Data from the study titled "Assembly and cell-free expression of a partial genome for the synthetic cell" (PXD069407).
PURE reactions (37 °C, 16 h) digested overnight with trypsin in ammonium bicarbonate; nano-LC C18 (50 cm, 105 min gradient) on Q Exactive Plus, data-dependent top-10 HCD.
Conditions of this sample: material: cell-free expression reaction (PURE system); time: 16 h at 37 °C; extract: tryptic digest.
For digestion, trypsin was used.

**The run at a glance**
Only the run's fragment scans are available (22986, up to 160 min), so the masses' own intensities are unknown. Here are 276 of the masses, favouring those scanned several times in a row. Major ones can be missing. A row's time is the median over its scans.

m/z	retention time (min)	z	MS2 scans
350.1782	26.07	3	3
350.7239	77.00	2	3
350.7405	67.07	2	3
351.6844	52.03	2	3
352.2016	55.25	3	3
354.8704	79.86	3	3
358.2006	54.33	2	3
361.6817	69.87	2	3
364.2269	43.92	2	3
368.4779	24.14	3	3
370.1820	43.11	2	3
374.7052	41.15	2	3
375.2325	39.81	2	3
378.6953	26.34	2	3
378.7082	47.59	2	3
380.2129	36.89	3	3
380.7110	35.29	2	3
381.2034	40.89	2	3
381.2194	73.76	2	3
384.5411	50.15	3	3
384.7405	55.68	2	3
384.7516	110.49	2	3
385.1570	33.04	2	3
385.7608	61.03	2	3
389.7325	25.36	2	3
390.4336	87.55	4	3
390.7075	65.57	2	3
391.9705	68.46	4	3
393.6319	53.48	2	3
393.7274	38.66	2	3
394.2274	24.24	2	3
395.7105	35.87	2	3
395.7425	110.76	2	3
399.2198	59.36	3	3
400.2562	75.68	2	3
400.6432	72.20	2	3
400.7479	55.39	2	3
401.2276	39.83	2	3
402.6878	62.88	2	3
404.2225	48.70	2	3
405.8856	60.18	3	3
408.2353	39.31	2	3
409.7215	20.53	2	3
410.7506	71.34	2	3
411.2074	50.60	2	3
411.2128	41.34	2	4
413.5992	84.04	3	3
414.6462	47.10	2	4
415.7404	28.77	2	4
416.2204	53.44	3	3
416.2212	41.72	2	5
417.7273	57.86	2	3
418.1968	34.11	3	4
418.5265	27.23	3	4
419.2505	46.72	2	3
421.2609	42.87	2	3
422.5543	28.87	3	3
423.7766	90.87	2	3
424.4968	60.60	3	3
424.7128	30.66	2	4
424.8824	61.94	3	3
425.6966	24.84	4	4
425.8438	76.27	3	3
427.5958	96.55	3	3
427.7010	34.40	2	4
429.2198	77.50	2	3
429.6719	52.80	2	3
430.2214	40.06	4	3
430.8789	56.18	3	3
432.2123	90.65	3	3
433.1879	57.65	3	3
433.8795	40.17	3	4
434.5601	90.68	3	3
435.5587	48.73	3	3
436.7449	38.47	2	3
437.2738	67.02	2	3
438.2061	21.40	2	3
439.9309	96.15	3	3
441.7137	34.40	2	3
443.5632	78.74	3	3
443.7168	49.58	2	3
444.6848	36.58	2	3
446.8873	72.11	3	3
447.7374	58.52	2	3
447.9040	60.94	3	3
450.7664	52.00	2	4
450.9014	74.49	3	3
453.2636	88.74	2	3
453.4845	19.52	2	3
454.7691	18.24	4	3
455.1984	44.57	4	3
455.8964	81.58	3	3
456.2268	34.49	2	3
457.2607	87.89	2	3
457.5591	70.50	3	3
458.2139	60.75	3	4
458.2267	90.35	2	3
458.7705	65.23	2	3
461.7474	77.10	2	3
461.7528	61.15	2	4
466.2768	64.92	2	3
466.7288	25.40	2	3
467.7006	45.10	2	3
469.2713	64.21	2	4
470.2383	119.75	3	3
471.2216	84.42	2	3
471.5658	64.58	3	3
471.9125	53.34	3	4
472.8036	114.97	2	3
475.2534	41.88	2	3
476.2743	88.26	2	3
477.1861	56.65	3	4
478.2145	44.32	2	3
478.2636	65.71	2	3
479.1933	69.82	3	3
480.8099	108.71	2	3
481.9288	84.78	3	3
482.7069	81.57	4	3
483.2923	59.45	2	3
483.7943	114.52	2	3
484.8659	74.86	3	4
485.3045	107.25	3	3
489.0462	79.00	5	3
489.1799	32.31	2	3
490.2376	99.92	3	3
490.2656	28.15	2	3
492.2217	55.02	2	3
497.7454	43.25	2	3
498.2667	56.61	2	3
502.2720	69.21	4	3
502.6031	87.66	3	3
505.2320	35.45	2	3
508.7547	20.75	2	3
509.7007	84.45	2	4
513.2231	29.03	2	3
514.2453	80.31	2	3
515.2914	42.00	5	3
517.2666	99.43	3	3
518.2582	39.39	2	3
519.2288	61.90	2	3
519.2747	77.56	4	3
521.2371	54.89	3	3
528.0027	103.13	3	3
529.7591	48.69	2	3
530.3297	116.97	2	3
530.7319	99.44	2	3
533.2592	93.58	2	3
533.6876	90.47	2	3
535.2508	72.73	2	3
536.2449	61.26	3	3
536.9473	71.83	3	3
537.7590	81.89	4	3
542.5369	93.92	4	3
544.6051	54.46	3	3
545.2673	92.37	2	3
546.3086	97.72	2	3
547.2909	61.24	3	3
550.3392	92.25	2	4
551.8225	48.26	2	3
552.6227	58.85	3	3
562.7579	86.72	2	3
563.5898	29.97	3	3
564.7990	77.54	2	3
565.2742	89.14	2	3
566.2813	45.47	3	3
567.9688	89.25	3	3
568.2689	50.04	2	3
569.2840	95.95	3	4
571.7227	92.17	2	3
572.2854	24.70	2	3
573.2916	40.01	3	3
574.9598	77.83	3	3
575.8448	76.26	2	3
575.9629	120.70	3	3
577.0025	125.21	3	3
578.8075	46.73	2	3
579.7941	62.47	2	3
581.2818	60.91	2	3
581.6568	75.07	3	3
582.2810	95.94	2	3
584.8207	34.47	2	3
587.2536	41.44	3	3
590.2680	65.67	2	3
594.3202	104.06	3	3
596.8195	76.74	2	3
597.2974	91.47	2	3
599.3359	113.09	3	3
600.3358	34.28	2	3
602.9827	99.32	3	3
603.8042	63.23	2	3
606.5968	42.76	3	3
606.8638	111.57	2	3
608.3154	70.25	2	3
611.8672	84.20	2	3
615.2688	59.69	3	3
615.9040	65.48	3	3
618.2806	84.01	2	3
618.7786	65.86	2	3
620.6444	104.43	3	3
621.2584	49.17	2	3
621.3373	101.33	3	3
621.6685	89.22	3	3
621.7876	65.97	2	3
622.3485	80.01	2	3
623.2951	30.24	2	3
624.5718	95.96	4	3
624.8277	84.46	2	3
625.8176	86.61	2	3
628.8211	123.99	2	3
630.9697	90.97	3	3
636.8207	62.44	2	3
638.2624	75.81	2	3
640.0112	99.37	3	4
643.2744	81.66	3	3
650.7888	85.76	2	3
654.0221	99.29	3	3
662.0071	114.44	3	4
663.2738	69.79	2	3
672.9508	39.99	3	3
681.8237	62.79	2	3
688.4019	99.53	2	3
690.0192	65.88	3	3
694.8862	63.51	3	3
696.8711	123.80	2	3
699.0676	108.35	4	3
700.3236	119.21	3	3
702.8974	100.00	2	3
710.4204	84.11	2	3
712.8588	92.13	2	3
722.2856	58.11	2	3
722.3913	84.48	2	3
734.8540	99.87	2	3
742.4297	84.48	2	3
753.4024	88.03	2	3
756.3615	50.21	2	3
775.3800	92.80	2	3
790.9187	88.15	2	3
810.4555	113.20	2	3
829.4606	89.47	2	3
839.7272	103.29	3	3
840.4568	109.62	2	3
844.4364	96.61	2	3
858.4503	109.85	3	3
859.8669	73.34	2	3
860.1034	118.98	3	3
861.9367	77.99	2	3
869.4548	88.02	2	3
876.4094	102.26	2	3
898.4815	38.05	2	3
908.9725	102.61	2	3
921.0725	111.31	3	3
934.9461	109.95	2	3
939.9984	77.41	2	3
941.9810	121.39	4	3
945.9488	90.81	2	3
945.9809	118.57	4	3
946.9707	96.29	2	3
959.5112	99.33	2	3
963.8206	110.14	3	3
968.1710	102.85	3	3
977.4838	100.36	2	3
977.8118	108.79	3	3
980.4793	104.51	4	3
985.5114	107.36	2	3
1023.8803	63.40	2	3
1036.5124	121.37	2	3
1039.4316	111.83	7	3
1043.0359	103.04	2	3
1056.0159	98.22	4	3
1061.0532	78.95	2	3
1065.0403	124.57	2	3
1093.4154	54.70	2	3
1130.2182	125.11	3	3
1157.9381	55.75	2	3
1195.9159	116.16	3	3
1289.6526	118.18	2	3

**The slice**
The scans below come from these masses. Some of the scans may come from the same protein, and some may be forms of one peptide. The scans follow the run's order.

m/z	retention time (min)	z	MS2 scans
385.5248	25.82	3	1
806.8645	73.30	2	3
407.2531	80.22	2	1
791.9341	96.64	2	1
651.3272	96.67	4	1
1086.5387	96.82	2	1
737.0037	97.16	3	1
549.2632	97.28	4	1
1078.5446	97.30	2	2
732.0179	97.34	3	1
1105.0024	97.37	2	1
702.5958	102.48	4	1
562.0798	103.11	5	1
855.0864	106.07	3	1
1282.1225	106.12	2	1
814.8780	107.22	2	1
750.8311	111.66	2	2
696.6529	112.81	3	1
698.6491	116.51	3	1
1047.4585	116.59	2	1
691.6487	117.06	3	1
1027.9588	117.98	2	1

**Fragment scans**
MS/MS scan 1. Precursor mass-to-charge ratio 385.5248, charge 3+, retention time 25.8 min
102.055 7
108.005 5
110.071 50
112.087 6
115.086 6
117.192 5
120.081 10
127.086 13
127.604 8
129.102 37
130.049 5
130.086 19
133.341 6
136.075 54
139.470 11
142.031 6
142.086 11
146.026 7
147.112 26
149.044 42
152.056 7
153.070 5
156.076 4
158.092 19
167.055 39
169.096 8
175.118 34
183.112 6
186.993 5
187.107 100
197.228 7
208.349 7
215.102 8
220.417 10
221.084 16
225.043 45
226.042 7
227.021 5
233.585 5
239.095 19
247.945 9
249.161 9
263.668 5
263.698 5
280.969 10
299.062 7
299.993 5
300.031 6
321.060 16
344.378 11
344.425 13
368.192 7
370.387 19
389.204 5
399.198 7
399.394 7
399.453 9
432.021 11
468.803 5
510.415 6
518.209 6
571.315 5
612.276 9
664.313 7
Candidate: DVYLHQHDK
Confidence in the match: moderate
Matched peaks: y1 (147.112), y3 (399.198), y5 (664.313), y6^2 (389.204), b2 (215.102), y1-H2O (129.102), y1-NH3 (130.086), a2 (187.107), internal HQHD (518.209), imm H (110.071), imm Y (136.075)

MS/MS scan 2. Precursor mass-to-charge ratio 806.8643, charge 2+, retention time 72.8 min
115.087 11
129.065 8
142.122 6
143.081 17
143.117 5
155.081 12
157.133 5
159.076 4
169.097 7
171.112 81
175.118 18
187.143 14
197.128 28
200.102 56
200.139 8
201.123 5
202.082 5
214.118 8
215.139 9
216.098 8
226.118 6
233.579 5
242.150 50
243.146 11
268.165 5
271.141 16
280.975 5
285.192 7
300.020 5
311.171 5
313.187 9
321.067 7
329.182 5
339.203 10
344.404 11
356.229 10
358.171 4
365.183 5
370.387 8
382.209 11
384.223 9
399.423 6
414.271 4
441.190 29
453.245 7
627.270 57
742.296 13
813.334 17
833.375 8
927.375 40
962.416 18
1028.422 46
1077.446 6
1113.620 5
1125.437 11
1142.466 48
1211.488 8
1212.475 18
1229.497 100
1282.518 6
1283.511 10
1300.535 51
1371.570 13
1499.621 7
Candidate: IGAAASNTNADWYCR
Confidence in the match: very high
Matched peaks: y1 (175.118), y3 (441.190), y4 (627.270), y5 (742.296), y6 (813.334), y7 (927.375), y8 (1028.422), y9 (1142.466), y10 (1229.497), y11 (1300.535), y12 (1371.570), y14 (1499.621), b2 (171.112), b3 (242.150), b4 (313.187), b5 (384.223), y9-NH3 (1125.437), y10-H2O (1211.488), y10-NH3 (1212.475), y11-H2O (1282.518), y11-NH3 (1283.511), b6-H2O (453.245), a2 (143.117), a4 (285.192), a5 (356.229), internal AA-CO (115.087), internal GA (129.065), internal AA (143.081), internal AS (159.076), internal GAA (200.102), internal SN (202.082), internal AAA (214.118), internal NT (216.098), internal GAAA (271.141)

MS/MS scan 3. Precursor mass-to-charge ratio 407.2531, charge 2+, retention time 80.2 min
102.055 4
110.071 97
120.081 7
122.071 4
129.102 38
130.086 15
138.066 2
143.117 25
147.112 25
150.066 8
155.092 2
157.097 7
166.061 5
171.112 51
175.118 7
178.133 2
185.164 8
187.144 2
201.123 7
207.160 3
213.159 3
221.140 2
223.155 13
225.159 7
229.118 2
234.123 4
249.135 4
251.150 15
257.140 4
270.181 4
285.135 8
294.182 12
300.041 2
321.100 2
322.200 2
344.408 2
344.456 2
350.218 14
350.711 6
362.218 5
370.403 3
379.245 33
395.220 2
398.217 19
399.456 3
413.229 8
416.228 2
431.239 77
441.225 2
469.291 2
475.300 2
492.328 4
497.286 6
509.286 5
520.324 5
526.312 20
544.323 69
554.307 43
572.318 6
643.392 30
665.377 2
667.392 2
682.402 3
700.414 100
Candidate: LGVLHFK
Confidence in the match: very high
Matched peaks: y1 (147.112), y2 (294.182), y3 (431.239), y4 (544.323), y5 (643.392), y5^2 (322.200), y6 (700.414), y6^2 (350.711), b2 (171.112), b3 (270.181), b5 (520.324), b6 (667.392), y1-H2O (129.102), y1-NH3 (130.086), y3-H2O (413.229), y4-H2O (526.312), a2 (143.117), a5 (492.328), internal GV (157.097), internal VL-CO (185.164), internal VL (213.159), internal LH-CO (223.155), internal LH (251.150), internal HF-CO (257.140), internal HF (285.135), internal VLH (350.218), internal LHF (398.217), internal VLHF (497.286), imm H (110.071), imm F (120.081)

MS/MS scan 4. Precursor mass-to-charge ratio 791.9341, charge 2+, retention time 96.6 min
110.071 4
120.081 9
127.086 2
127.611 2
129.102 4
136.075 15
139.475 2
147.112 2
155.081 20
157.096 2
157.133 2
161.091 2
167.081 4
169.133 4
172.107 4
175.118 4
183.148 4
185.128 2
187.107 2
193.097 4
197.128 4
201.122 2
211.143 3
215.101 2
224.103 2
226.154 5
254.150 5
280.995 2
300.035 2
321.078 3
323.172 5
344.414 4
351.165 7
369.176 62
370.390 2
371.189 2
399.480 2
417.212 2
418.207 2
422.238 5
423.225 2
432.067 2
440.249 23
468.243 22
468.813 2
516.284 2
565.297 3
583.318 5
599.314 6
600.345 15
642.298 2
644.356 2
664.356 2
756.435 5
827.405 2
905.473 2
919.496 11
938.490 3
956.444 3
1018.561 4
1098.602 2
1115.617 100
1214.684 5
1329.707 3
Candidate: PGVDVPVYGVPINTR
Confidence in the match: very high
Matched peaks: y1 (175.118), y5 (600.345), y7 (756.435), y8 (919.496), y9 (1018.561), y10 (1115.617), y11 (1214.684), y12 (1329.707), b2 (155.081), b3 (254.150), b4 (369.176), b5 (468.243), b6 (565.297), y5-NH3 (583.318), b4-H2O (351.165), a2 (127.086), a3 (226.154), a5 (440.249), internal GV-CO (129.102), internal GV (157.096), internal VP-CO (169.133), internal PI-CO (183.148), internal VD-CO (187.107), internal VP (197.128), internal PI (211.143), internal VD (215.101), internal GVDV (371.189), internal PVYG (417.212), imm Y (136.075)

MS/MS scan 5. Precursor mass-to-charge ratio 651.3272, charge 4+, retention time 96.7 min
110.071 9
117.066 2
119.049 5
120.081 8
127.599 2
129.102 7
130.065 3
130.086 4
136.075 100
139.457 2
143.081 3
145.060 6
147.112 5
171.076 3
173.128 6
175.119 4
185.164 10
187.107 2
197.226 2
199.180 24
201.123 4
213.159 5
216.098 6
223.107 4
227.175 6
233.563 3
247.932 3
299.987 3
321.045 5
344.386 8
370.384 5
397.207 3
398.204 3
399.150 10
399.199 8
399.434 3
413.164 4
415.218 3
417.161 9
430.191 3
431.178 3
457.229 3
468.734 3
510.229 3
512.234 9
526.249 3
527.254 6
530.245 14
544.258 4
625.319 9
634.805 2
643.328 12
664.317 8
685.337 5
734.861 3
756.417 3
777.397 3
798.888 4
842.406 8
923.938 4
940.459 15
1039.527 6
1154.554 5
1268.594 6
Candidate: IIDDSVLYSGASLNDVYLHQHDK
Confidence in the match: very high
Matched peaks: y1 (147.112), y3 (399.199), y4 (527.254), y5 (664.317), y6 (777.397), y7 (940.459), y8 (1039.527), y9 (1154.554), y10 (1268.594), y10^2 (634.805), y12^2 (734.861), y14^2 (798.888), y15^2 (842.406), y16^2 (923.938), b2 (227.175), b4 (457.229), b5 (544.258), b6 (643.328), b7 (756.417), y1-H2O (129.102), y1-NH3 (130.086), y4-NH3 (510.229), b5-H2O (526.249), b6-H2O (625.319), a2 (199.180), internal SG-CO (117.066), internal SG (145.060), internal SL-CO (173.128), internal VL-CO (185.164), internal SV (187.107), internal SL (201.123), internal VL (213.159), internal SGA (216.098), internal DSVL (415.218), internal DDSV (417.161), internal SLND (430.191), internal IDDS (431.178), imm H (110.071), imm Y (136.075)

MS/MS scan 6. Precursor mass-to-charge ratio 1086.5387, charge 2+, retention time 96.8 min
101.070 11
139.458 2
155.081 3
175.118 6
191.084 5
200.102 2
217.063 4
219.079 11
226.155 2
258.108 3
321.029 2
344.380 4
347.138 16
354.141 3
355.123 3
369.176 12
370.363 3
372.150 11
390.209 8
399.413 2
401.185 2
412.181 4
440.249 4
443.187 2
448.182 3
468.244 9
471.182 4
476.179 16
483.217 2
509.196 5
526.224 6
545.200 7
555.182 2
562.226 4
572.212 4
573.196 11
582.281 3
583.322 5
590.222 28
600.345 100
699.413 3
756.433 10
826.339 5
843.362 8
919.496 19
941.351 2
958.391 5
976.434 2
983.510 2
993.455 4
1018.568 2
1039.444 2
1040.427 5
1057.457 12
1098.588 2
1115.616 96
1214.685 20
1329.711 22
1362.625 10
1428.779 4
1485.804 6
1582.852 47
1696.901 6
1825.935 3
Relative to scan 4, this peptide measures about 589.21 Da heavier. The peaks in common include that scan's y1, y5, y7, y8, y9, y10, y11 and y12. Shifted by that mass: scan 4's b3 to 843.362 (b8 here), b4 to 958.391 (b9 here), b5 to 1057.457 (b10 here).
Candidate: M[+15.9949]AQENPGVDVPVYGVPINTR
Confidence in the match: very high
Matched peaks: y1 (175.118), y3 (390.209), y5 (600.345), y6 (699.413), y7 (756.433), y8 (919.496), y9 (1018.568), y10 (1115.616), y11 (1214.685), y12 (1329.711), y13 (1428.779), y14 (1485.804), y15 (1582.852), y16 (1696.901), y17 (1825.935), b2 (219.079), b3 (347.138), b4 (476.179), b5 (590.222), b8 (843.362), b9 (958.391), b10 (1057.457), y5-NH3 (583.322), y10-NH3 (1098.588), b2-CH4SO (155.081), b4-CH4SO (412.181), b5-CH4SO (526.224), b5-H2O (572.212), b5-NH3 (573.196), b8-NH3 (826.339), b10-CH4SO (993.455), b10-H2O (1039.444), b10-NH3 (1040.427), a2 (191.084), a4 (448.182), a5 (562.226), internal AQ (200.102), internal QE (258.108), internal QEN-H2O (354.141), internal PGVD (369.176), internal QEN (372.150), internal AQEN (443.187), internal PGVDV (468.244), imm Q (101.070)

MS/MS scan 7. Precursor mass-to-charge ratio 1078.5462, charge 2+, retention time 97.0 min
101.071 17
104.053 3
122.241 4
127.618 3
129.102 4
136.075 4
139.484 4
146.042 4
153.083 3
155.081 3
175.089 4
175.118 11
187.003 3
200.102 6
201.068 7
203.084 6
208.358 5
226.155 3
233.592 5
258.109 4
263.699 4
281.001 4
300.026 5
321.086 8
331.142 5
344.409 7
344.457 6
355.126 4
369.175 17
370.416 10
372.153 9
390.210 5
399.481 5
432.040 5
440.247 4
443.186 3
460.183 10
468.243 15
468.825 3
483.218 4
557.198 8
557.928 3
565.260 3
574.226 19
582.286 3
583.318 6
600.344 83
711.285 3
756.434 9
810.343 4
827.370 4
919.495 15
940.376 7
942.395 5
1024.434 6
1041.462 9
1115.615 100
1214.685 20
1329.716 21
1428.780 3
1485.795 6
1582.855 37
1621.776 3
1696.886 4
Compared with scan 6, this peptide measures about 15.99 Da lighter. Recurring here: that scan's y8, y10, y11, y12, y13, y14, y15 and y16. Shifted by that mass: that scan's b4 to 460.183, b5 to 574.226, b8 to 827.370, b9 to 942.395, b10 to 1041.462.
Candidate: MAQENPGVDVPVYGVPINTR
Confidence in the match: very high
Matched peaks: y1 (175.118), y3 (390.210), y5 (600.344), y7 (756.434), y8 (919.495), y10 (1115.615), y11 (1214.685), y12 (1329.716), y13 (1428.780), y14 (1485.795), y15 (1582.855), y16 (1696.886), b2 (203.084), b3 (331.142), b4 (460.183), b5 (574.226), b8 (827.370), b9 (942.395), b10 (1041.462), y5-NH3 (583.318), b5-NH3 (557.198), b8-NH3 (810.343), b10-NH3 (1024.434), a2 (175.089), internal PG (155.081), internal AQ (200.102), internal QE (258.109), internal PGVD (369.175), internal AQEN (443.186), internal PGVDV (468.243), imm Q (101.071), imm M (104.053), imm Y (136.075)

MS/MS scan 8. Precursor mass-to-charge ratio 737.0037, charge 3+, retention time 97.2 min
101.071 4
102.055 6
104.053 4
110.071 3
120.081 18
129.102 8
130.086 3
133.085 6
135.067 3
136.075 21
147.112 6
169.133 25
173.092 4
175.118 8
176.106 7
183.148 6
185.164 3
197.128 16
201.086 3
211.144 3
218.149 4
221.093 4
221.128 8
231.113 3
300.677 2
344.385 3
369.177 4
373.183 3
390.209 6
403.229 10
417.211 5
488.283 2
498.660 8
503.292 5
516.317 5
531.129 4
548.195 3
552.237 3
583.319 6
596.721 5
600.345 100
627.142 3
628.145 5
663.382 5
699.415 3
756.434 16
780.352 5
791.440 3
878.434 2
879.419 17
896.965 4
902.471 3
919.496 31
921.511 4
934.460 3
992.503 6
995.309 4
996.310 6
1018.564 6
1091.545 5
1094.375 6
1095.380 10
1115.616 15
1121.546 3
Against scan 7, the neutral mass is about 52.91 Da heavier. The peaks in common include that scan's y1, y3, y5, y7, y8 and y10. Moved by the same mass: that scan's b5 to 627.142, b9 to 995.309, b10 to 1094.375.
Candidate: MAQENPGVDVPVYGVPINTR and an iron(III) ion in place of three protons (+52.911 Da), position not fixed by the fragments
Confidence in the match: high
Matched peaks: y1 (175.118), y3 (390.209), y4 (503.292), y5 (600.345), y5^2 (300.677), y6 (699.415), y7 (756.434), y8 (919.496), y9 (1018.564), y10 (1115.616), b5 (627.142), b9 (995.309), b10 (1094.375), y3-NH3 (373.183), y5-NH3 (583.319), y8-NH3 (902.471), internal VP-CO (169.133), internal PI-CO (183.148), internal VP (197.128), internal PI (211.144), internal YG (221.093), internal PGVD (369.177), internal PVYG (417.211), imm Q (101.071), imm M (104.053), imm Y (136.075)

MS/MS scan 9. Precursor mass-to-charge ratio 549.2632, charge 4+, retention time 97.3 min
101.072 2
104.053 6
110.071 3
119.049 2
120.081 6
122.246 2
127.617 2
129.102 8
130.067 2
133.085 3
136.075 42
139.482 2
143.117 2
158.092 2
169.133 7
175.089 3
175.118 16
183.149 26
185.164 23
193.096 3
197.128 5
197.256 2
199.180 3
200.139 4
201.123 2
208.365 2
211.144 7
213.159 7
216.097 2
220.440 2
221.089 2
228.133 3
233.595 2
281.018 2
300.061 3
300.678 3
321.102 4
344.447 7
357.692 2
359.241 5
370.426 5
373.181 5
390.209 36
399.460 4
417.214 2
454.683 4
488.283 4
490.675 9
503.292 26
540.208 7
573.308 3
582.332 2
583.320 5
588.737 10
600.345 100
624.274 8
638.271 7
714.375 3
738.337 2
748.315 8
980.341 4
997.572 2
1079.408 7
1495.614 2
Candidate: MAQENPGVDVPVYGVPINTR and a calcium ion in place of two protons (+37.947 Da), position not fixed by the fragments
Confidence in the match: low
Matched peaks: y1 (175.118), y3 (390.209), y4 (503.292), y5 (600.345), y5^2 (300.678), b9 (980.341), b10 (1079.408), b14 (1495.614), y1-NH3 (158.092), y3-NH3 (373.181), y5-H2O (582.332), y5-NH3 (583.320), a2 (175.089), internal VP-CO (169.133), internal PI-CO (183.149), internal YG-CO (193.096), internal VP (197.128), internal IN-CO (200.139), internal PI (211.144), internal NT (216.097), internal YG (221.089), internal IN (228.133), internal PVYG (417.214), imm Q (101.072), imm M (104.053), imm Y (136.075)

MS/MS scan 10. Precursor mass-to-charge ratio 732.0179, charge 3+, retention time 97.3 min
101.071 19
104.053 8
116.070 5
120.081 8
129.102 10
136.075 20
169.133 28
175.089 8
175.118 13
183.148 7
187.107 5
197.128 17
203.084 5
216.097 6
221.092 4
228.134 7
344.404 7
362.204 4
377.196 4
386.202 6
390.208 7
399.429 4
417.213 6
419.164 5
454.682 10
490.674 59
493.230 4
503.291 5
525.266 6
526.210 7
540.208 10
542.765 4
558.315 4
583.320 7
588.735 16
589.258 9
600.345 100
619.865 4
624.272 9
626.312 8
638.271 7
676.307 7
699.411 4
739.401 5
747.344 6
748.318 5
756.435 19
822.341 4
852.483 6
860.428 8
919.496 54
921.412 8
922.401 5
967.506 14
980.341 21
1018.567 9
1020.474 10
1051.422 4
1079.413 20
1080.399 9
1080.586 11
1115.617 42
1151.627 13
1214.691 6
Relative to scan 7, this peptide measures about 37.95 Da heavier. The peaks in common include scan 7's b2, y1, y3, y5, y7, y8, y10 and y11. Shifted by that mass: scan 7's b9 to 980.341, b10 to 1079.413.
Candidate: MAQENPGVDVPVYGVPINTR plus a potassium ion in place of a proton (+37.956 Da), site not determined
Confidence in the match: high
Matched peaks: y1 (175.118), y3 (390.208), y4 (503.291), y5 (600.345), y6 (699.411), y7 (756.435), y8 (919.496), y9 (1018.567), y10 (1115.617), y10^2 (558.315), y11 (1214.691), b2 (203.084), b9 (980.341), b10 (1079.413), y5-NH3 (583.320), y7-NH3 (739.401), a2 (175.089), a10 (1051.422), internal VP-CO (169.133), internal VP (197.128), internal NT (216.097), internal YG (221.092), internal IN (228.134), internal PVYG (417.213), imm Q (101.071), imm M (104.053), imm Y (136.075)

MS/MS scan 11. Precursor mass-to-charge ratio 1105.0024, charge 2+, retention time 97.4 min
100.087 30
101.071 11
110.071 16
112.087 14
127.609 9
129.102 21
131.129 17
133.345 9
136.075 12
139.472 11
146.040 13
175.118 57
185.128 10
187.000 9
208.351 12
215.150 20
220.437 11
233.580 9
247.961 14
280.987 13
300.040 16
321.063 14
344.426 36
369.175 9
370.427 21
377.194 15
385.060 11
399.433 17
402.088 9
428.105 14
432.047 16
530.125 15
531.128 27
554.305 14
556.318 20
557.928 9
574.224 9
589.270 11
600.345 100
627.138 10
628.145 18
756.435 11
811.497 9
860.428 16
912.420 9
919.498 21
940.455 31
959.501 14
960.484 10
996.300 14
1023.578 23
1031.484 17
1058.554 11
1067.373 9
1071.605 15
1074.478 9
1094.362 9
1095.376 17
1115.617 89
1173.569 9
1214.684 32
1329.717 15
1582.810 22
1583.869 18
Candidate: MAQENPGVDVPVYGVPINTR plus an iron(III) ion in place of three protons (+52.911 Da), site not determined
Confidence in the match: low
Matched peaks: y1 (175.118), y5 (600.345), y7 (756.435), y8 (919.498), y10 (1115.617), y11 (1214.684), y12 (1329.717), b5 (627.138), internal PGVD (369.175), imm Q (101.071), imm R-NH3 (112.087), imm Y (136.075)

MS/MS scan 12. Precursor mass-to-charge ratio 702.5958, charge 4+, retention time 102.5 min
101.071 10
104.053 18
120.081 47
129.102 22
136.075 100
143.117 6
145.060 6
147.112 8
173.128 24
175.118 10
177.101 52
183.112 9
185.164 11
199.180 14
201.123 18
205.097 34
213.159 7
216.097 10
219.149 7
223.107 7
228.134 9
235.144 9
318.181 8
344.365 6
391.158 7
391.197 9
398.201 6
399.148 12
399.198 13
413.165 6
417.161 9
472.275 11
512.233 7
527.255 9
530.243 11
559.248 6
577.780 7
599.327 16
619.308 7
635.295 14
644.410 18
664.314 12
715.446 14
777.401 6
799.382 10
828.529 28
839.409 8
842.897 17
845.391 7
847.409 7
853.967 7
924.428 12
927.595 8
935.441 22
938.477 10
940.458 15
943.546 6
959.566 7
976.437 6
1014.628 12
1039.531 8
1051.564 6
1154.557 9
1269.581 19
Compared with scan 5, the neutral mass is about 205.07 Da heavier. The peaks in common include that scan's y1, y3, y4, y5, y6, y7, y8 and y9.
Candidate: GFIIDDSVLYSGASLN[+0.9840]DVYLHQHDK
Confidence in the match: very high
Matched peaks: y1 (147.112), y3 (399.198), y4 (527.255), y5 (664.314), y6 (777.401), y7 (940.458), y8 (1039.531), y9 (1154.557), y9^2 (577.780), y10 (1269.581), y10^2 (635.295), y14^2 (799.382), y15^2 (842.897), y16^2 (924.428), b2 (205.097), b3 (318.181), b8 (847.409), y1-H2O (129.102), a2 (177.101), internal SG (145.060), internal SL-CO (173.128), internal SL-H2O (183.112), internal VL-CO (185.164), internal SL (201.123), internal VL (213.159), internal SGA (216.097), internal DDSV (417.161), imm Q (101.071), imm F (120.081), imm Y (136.075)

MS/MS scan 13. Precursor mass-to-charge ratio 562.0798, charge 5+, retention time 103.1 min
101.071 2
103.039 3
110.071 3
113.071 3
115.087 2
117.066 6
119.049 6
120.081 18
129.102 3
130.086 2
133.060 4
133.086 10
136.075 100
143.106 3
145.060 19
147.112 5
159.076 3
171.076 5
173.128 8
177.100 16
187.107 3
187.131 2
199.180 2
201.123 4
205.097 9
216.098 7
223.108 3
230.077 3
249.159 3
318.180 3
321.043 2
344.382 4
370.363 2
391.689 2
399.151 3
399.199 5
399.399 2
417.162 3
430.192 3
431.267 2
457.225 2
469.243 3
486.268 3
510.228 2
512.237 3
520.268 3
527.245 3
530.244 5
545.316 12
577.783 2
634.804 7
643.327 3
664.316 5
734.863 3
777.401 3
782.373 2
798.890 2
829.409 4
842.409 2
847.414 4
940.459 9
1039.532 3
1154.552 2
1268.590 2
Compared with scan 12, the neutral mass is about 0.99 Da lighter. Recurring here: that scan's y1, y3, y5, y6, y7, y8, y9 and y9^2. Moved by the same mass, divided by the ion's charge: that scan's y10 to 1268.590, y10^2 to 634.804, y14^2 to 798.890, y15^2 to 842.409.
Candidate: GFIIDDSVLYSGASLNDVYLHQHDK
Confidence in the match: very high
Matched peaks: y1 (147.112), y3 (399.199), y5 (664.316), y6 (777.401), y7 (940.459), y8 (1039.532), y8^2 (520.268), y9 (1154.552), y9^2 (577.783), y10 (1268.590), y10^2 (634.804), y12^2 (734.863), y14^2 (798.890), y15^2 (842.409), b2 (205.097), b3 (318.180), b4 (431.267), b8 (847.414), y1-H2O (129.102), y1-NH3 (130.086), y4-NH3 (510.228), b8-H2O (829.409), a2 (177.100), internal SG-CO (117.066), internal SG (145.060), internal AS (159.076), internal SL-CO (173.128), internal SV (187.107), internal SL (201.123), internal SGA (216.098), internal ND (230.077), internal DDSV (417.162), internal SLND (430.192), imm Q (101.071), imm H (110.071), imm F (120.081), imm Y (136.075)

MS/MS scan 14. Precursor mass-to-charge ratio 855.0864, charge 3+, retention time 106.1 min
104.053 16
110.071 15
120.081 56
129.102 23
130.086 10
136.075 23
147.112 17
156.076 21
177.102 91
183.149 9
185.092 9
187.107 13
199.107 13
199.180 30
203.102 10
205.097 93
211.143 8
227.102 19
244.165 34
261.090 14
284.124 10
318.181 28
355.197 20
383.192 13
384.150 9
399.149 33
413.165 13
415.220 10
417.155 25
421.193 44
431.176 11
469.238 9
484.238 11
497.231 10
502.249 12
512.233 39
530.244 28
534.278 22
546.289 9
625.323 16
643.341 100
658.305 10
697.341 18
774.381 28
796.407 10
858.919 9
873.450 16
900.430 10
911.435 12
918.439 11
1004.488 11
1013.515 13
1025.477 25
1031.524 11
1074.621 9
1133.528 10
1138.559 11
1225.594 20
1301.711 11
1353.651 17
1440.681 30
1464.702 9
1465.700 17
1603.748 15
Against scan 13, this peptide measures about 243.13 Da lighter. The peaks in common include that scan's b2 and b3. Moved by the same mass: scan 13's y3 to 156.076 (y1 here), y5 to 421.193 (y3 here), y6 to 534.278 (y4 here), y7 to 697.341 (y5 here), y8 to 796.407 (y6 here).
Candidate: GFIIDDSVLYSGASLNDVYLHQH
Confidence in the match: very high
Matched peaks: y1 (156.076), y3 (421.193), y4 (534.278), y5 (697.341), y6 (796.407), y7 (911.435), y8 (1025.477), y9 (1138.559), y10 (1225.594), y12 (1353.651), y13 (1440.681), y14 (1603.748), y15^2 (858.919), b2 (205.097), b3 (318.181), b5 (546.289), a2 (177.102), internal SV (187.107), internal DSVL (415.220), internal IDDS (431.176), imm H (110.071), imm F (120.081), imm Y (136.075)

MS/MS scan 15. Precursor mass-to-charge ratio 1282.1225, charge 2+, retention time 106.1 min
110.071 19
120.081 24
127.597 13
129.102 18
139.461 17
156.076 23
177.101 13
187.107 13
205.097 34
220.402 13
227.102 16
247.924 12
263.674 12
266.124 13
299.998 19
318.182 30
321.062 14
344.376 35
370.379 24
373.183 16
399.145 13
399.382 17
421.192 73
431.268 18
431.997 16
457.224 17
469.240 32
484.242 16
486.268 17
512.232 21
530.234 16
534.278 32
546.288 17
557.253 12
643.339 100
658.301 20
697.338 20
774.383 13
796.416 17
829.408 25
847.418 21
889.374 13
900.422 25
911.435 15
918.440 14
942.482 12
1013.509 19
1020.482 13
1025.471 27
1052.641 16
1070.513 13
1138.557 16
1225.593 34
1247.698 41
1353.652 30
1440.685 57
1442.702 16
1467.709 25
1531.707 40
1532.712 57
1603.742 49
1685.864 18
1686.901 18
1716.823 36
Same neutral mass as scan 14, at another charge and at about the same time. The peaks in common include that scan's y6, y7, y8, y9, y10, y12, y13 and y14.
Candidate: GFIIDDSVLYSGASLNDVYLHQH
Confidence in the match: very high
Matched peaks: y1 (156.076), y3 (421.192), y4 (534.278), y5 (697.338), y6 (796.416), y7 (911.435), y8 (1025.471), y9 (1138.557), y10 (1225.593), y12 (1353.652), y13 (1440.685), y14 (1603.742), y15 (1716.823), b2 (205.097), b3 (318.182), b4 (431.268), b5 (546.288), b8 (847.418), y2-H2O (266.124), b8-H2O (829.408), b9-H2O (942.482), a2 (177.101), internal SV (187.107), imm H (110.071), imm F (120.081)

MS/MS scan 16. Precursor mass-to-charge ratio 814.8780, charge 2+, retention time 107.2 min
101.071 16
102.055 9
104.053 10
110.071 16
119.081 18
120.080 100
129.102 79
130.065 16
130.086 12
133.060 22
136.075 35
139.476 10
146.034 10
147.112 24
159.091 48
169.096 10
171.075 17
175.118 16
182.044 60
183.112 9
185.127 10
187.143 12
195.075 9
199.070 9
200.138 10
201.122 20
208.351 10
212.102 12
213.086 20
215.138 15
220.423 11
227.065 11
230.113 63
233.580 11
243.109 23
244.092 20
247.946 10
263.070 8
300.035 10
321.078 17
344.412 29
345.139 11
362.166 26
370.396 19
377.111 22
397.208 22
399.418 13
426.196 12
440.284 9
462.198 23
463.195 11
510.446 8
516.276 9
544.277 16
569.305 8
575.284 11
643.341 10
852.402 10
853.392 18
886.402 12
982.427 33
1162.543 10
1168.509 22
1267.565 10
Candidate: KMSDIMFEWVTQN
Confidence in the match: very high
Matched peaks: y1 (133.060), y3 (362.166), b4 (462.198), b5 (575.284), b7 (853.392), b8 (982.427), b9 (1168.509), b10 (1267.565), y2-H2O (243.109), y2-NH3 (244.092), y3-NH3 (345.139), internal FEW (463.195), imm Q (101.071), imm E (102.055), imm M (104.053), imm F (120.080), imm W (159.091)

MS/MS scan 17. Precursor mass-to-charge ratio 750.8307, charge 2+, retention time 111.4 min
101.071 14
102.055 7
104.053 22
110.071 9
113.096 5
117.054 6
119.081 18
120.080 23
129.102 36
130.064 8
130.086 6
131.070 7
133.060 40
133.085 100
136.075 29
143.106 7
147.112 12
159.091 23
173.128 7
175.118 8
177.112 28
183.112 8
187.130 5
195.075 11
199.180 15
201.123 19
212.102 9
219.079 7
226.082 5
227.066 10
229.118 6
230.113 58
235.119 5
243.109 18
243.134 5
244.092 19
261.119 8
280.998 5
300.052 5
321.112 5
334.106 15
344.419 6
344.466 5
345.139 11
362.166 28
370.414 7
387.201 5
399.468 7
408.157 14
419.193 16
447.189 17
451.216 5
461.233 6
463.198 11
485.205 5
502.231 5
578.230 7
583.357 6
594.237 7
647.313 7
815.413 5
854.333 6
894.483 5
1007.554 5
Relative to scan 16, the neutral mass is about 128.09 Da lighter. Recurring here: scan 16's y1 and y3. Moved by the same mass: that scan's b4 to 334.106 (b3 here), b5 to 447.189 (b4 here), b8 to 854.333 (b7 here).
Candidate: MSDIMFEWVTQN
Confidence in the match: very high
Matched peaks: y1 (133.060), y2 (261.119), y3 (362.166), y4 (461.233), y5 (647.313), b2 (219.079), b3 (334.106), b4 (447.189), b5 (578.230), b7 (854.333), y2-H2O (243.109), y2-NH3 (244.092), y3-NH3 (345.139), a4 (419.193), internal WVT (387.201), internal MFE (408.157), internal FEW (463.198), internal MFEW (594.237), imm Q (101.071), imm E (102.055), imm M (104.053), imm F (120.080), imm W (159.091)

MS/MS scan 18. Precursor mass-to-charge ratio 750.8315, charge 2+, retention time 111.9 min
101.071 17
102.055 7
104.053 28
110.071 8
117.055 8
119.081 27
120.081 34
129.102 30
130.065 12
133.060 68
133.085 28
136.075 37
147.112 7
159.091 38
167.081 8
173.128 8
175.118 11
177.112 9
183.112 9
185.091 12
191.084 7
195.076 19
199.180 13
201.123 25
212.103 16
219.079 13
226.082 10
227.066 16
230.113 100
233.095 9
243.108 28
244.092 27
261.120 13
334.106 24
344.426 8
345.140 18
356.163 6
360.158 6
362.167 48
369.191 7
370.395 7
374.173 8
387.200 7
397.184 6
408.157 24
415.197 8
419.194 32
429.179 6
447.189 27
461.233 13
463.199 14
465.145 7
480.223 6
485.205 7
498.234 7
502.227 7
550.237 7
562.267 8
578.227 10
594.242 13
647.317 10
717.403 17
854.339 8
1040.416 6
Same precursor as scan 17. Recurring here: scan 17's b4, b5, b7, y1, y2, y3, y4 and y5.
Candidate: MSDIMFEWVTQN
Confidence in the match: very high
Matched peaks: y1 (133.060), y2 (261.120), y3 (362.167), y4 (461.233), y5 (647.317), b2 (219.079), b3 (334.106), b4 (447.189), b5 (578.227), b7 (854.339), b8 (1040.416), y2-H2O (243.108), y2-NH3 (244.092), y3-NH3 (345.140), b4-H2O (429.179), a2 (191.084), a4 (419.194), a5 (550.237), internal DIM (360.158), internal WVT-H2O (369.191), internal WVT (387.200), internal EWV-H2O (397.184), internal MFE (408.157), internal EWV (415.197), internal FEW (463.199), internal FEWV (562.267), imm Q (101.071), imm E (102.055), imm M (104.053), imm F (120.081), imm W (159.091)

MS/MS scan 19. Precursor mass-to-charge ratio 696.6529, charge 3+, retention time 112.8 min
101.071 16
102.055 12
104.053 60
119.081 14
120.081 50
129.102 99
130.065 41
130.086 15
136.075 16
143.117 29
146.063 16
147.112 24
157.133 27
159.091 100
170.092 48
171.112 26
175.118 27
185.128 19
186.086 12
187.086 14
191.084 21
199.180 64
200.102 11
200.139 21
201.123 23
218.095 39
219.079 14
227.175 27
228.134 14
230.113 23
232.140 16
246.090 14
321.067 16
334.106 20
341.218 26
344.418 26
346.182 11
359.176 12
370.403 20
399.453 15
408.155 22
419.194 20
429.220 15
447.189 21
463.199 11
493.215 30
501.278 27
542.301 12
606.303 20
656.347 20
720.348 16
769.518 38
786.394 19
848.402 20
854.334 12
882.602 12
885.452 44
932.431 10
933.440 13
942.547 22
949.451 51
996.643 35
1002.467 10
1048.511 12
Compared with scan 18, the neutral mass is about 587.29 Da heavier. The peaks in common include scan 18's b2, b3, b4 and b7. Shifted by that mass: scan 18's y1 to 720.348 (y6 here), y2 to 848.402 (y7 here), y3 to 949.451 (y8 here), y4 to 1048.511 (y9 here).
Candidate: MSDIMFEWVTQNIM[+15.9949]NGR
Confidence in the match: very high
Matched peaks: y1 (175.118), y2 (232.140), y3 (346.182), y4 (493.215), y5 (606.303), y6 (720.348), y7 (848.402), y8 (949.451), y9 (1048.511), b2 (219.079), b3 (334.106), b4 (447.189), b7 (854.334), y4-CH4SO (429.220), y5-CH4SO (542.301), y6-CH4SO (656.347), y8-CH4SO (885.452), y8-NH3 (932.431), a2 (191.084), a4 (419.194), internal MFE (408.155), internal FEW (463.199), imm Q (101.071), imm E (102.055), imm M (104.053), imm F (120.081), imm W (159.091)

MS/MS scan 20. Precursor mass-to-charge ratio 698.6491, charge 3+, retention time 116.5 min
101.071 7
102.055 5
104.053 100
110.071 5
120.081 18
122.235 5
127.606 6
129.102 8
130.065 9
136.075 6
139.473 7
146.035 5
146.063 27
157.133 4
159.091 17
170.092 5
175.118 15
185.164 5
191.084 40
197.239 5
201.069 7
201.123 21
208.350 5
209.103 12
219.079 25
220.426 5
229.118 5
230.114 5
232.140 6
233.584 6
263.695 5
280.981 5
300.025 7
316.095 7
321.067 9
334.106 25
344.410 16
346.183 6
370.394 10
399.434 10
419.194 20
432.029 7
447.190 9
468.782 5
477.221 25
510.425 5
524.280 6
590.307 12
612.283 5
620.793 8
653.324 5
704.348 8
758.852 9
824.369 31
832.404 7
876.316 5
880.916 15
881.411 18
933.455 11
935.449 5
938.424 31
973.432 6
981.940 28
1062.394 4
Relative to scan 19, the neutral mass is about 5.99 Da heavier. Shared peaks include scan 19's b2, b3, b4, y1, y2 and y3.
Candidate: MSDIMFEWVTQNIMNGR and a sodium ion in place of a proton (+21.982 Da), position not fixed by the fragments
Confidence in the match: high
Matched peaks: y1 (175.118), y2 (232.140), y3 (346.183), y4 (477.221), y5 (590.307), y6 (704.348), y7 (832.404), y8 (933.455), y12^2 (758.852), y13^2 (824.369), y14^2 (880.916), y15^2 (938.424), y16^2 (981.940), b2 (219.079), b3 (334.106), b4 (447.190), b7 (876.316), b8 (1062.394), y16-NH3^2 (973.432), b2-H2O (201.069), b3-H2O (316.095), a2 (191.084), a4 (419.194), internal VT (201.123), internal DI (229.118), internal TQ (230.114), imm Q (101.071), imm M (104.053), imm F (120.081), imm W (159.091), y14^2 iso1 (881.411)

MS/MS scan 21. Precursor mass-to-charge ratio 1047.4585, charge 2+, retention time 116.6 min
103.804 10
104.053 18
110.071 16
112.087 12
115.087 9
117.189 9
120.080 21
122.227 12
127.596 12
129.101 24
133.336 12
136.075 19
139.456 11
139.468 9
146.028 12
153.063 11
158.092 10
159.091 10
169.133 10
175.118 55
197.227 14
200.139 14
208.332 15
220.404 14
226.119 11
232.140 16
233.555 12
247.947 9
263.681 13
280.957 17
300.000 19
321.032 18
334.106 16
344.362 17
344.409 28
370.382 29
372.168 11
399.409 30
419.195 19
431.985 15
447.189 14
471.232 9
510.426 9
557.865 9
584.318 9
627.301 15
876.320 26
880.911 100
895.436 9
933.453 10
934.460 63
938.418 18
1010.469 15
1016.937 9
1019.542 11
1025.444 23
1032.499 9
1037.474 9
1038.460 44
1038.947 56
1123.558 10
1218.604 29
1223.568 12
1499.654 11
Candidate: MSDIMFEWVTQNIMNGR plus a sodium ion in place of a proton (+21.982 Da), site not determined
Confidence in the match: very low
Matched peaks: y1 (175.118), y2 (232.140), y8 (933.453), y10 (1218.604), y14^2 (880.911), y15^2 (938.418), b3 (334.106), b4 (447.189), b7 (876.320), y1-NH3 (158.092), y12-NH3 (1499.654), a4 (419.195), parent-H2O^2 (1038.460), parent-NH3^2 (1038.947), imm M (104.053), imm R-NH3 (112.087), imm F (120.080), imm W (159.091)

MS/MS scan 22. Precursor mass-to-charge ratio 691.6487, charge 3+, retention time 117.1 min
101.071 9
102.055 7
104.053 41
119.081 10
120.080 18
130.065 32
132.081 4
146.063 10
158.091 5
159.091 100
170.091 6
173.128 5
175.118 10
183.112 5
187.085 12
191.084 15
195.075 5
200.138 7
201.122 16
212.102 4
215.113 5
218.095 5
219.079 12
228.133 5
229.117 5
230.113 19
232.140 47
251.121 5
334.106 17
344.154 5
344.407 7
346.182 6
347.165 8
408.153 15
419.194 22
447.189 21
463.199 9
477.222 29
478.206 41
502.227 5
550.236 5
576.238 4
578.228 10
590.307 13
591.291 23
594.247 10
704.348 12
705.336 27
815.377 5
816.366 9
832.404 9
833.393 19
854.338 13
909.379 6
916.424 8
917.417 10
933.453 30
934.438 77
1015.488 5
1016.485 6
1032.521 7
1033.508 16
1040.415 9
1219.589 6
Against scan 19, this peptide measures about 15.01 Da lighter. Recurring here: that scan's b2, b3, b4, b7, y1 and y2. Shifted by that mass: that scan's y4 to 478.206, y5 to 591.291, y6 to 705.336, y7 to 833.393, y8 to 934.438.
Candidate: MSDIMFEWVTQNIMN[+0.9840]GR
Confidence in the match: high
Matched peaks: y1 (175.118), y2 (232.140), y3 (347.165), y4 (478.206), y5 (591.291), y6 (705.336), y7 (833.393), y8 (934.438), y9 (1033.508), y10 (1219.589), b2 (219.079), b3 (334.106), b4 (447.189), b5 (578.228), b7 (854.338), b8 (1040.415), y1-NH3 (158.091), y2-NH3 (215.113), y7-NH3 (816.366), y8-H2O (916.424), y8-NH3 (917.417), y9-H2O (1015.488), y9-NH3 (1016.485), a2 (191.084), a4 (419.194), a5 (550.236), internal VT-CO (173.128), internal VT-H2O (183.112), internal NI-CO (200.138), internal VT (201.122), internal TQ-H2O (212.102), internal NI (228.133), internal DI (229.117), internal TQ (230.113), internal TQN (344.154), internal FEW (463.199), imm Q (101.071), imm E (102.055), imm M (104.053), imm F (120.080), imm W (159.091)

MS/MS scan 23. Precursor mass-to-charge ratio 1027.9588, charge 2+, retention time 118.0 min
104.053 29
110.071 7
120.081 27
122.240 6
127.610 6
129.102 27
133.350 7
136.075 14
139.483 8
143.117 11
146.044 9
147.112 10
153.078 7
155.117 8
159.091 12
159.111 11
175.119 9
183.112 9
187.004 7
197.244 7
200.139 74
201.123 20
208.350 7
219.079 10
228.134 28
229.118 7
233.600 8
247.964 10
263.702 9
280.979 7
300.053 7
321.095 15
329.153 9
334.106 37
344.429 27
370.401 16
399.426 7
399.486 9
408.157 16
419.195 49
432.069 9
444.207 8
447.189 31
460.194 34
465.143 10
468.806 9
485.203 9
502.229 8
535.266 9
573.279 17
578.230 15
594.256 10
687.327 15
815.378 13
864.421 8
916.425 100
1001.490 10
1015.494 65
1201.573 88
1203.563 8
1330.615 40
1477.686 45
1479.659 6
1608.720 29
Relative to scan 22, this peptide measures about 18.02 Da lighter. The peaks in common include that scan's b2, b3, b4, b5 and y1. Shifted by that mass: that scan's y3 to 329.153, y4 to 460.194, y5 to 573.279, y6 to 687.327, y7 to 815.378.
Candidate: MSDIMFEWVTQNIMN[-17.0265]GR
Confidence in the match: moderate
Matched peaks: y1 (175.119), y3 (329.153), y4 (460.194), y5 (573.279), y6 (687.327), y7 (815.378), y8 (916.425), y9 (1015.494), y10 (1201.573), y11 (1330.615), y12 (1477.686), y13 (1608.720), b2 (219.079), b3 (334.106), b4 (447.189), b5 (578.230), a4 (419.195), internal VT-H2O (183.112), internal NI-CO (200.139), internal VT (201.123), internal NI (228.134), internal DI (229.118), internal MFE (408.157), imm M (104.053), imm F (120.081), imm W (159.091)

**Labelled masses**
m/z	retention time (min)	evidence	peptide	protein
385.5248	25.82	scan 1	DVYLHQHDK (uncertain)	pssA, if the peptide is right
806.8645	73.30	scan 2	IGAAASNTNADWYCR	pssA
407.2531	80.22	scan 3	LGVLHFK	pssA
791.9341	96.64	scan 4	PGVDVPVYGVPINTR	pssA
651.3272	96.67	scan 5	IIDDSVLYSGASLNDVYLHQHDK	pssA
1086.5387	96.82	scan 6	M[+15.9949]AQENPGVDVPVYGVPINTR	pssA
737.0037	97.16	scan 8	MAQENPGVDVPVYGVPINTR with an iron(III) ion in place of three protons (+52.911 Da) (unlocalised)	pssA
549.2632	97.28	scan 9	MAQENPGVDVPVYGVPINTR + a calcium ion in place of two protons (+37.947 Da) (site open) (only a guess)	pssA, if the peptide is right
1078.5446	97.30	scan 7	MAQENPGVDVPVYGVPINTR	pssA
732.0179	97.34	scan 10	MAQENPGVDVPVYGVPINTR with a potassium ion in place of a proton (+37.956 Da) (unlocalised)	pssA
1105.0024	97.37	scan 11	MAQENPGVDVPVYGVPINTR with an iron(III) ion in place of three protons (+52.911 Da) (unlocalised) (only a guess)	pssA, if the peptide is right
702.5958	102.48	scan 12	GFIIDDSVLYSGASLN[+0.9840]DVYLHQHDK	pssA
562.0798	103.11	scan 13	GFIIDDSVLYSGASLNDVYLHQHDK	pssA
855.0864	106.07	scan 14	GFIIDDSVLYSGASLNDVYLHQH	pssA
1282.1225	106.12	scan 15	GFIIDDSVLYSGASLNDVYLHQH	pssA
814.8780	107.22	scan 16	KMSDIMFEWVTQN	pssA
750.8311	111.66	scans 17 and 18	MSDIMFEWVTQN	pssA
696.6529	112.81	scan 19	MSDIMFEWVTQNIM[+15.9949]NGR	pssA
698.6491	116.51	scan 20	MSDIMFEWVTQNIMNGR plus a sodium ion in place of a proton (+21.982 Da), site not determined	pssA
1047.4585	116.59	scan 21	MSDIMFEWVTQNIMNGR with a sodium ion in place of a proton (+21.982 Da); the site is not settled (only a guess)	pssA, if the peptide is right
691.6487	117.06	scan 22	MSDIMFEWVTQNIMN[+0.9840]GR	pssA
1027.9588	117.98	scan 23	MSDIMFEWVTQNIMN[-17.0265]GR (uncertain)	pssA, if the peptide is right

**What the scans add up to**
- Scans 2, 3, 4, 5, 6, 7, 8, 10, 12, 13, 14, 15, 16, 17, 18, 19, 20 and 22: 10 peptides of CDP-diacylglycerol--serine O-phosphatidyltransferase PssA (pssA, P23830, Escherichia coli). These scans cover residues 97-131, 134-165 and 178-195 of its 451 residues. Scans 1, 9, 11, 21 and 23 may belong here too.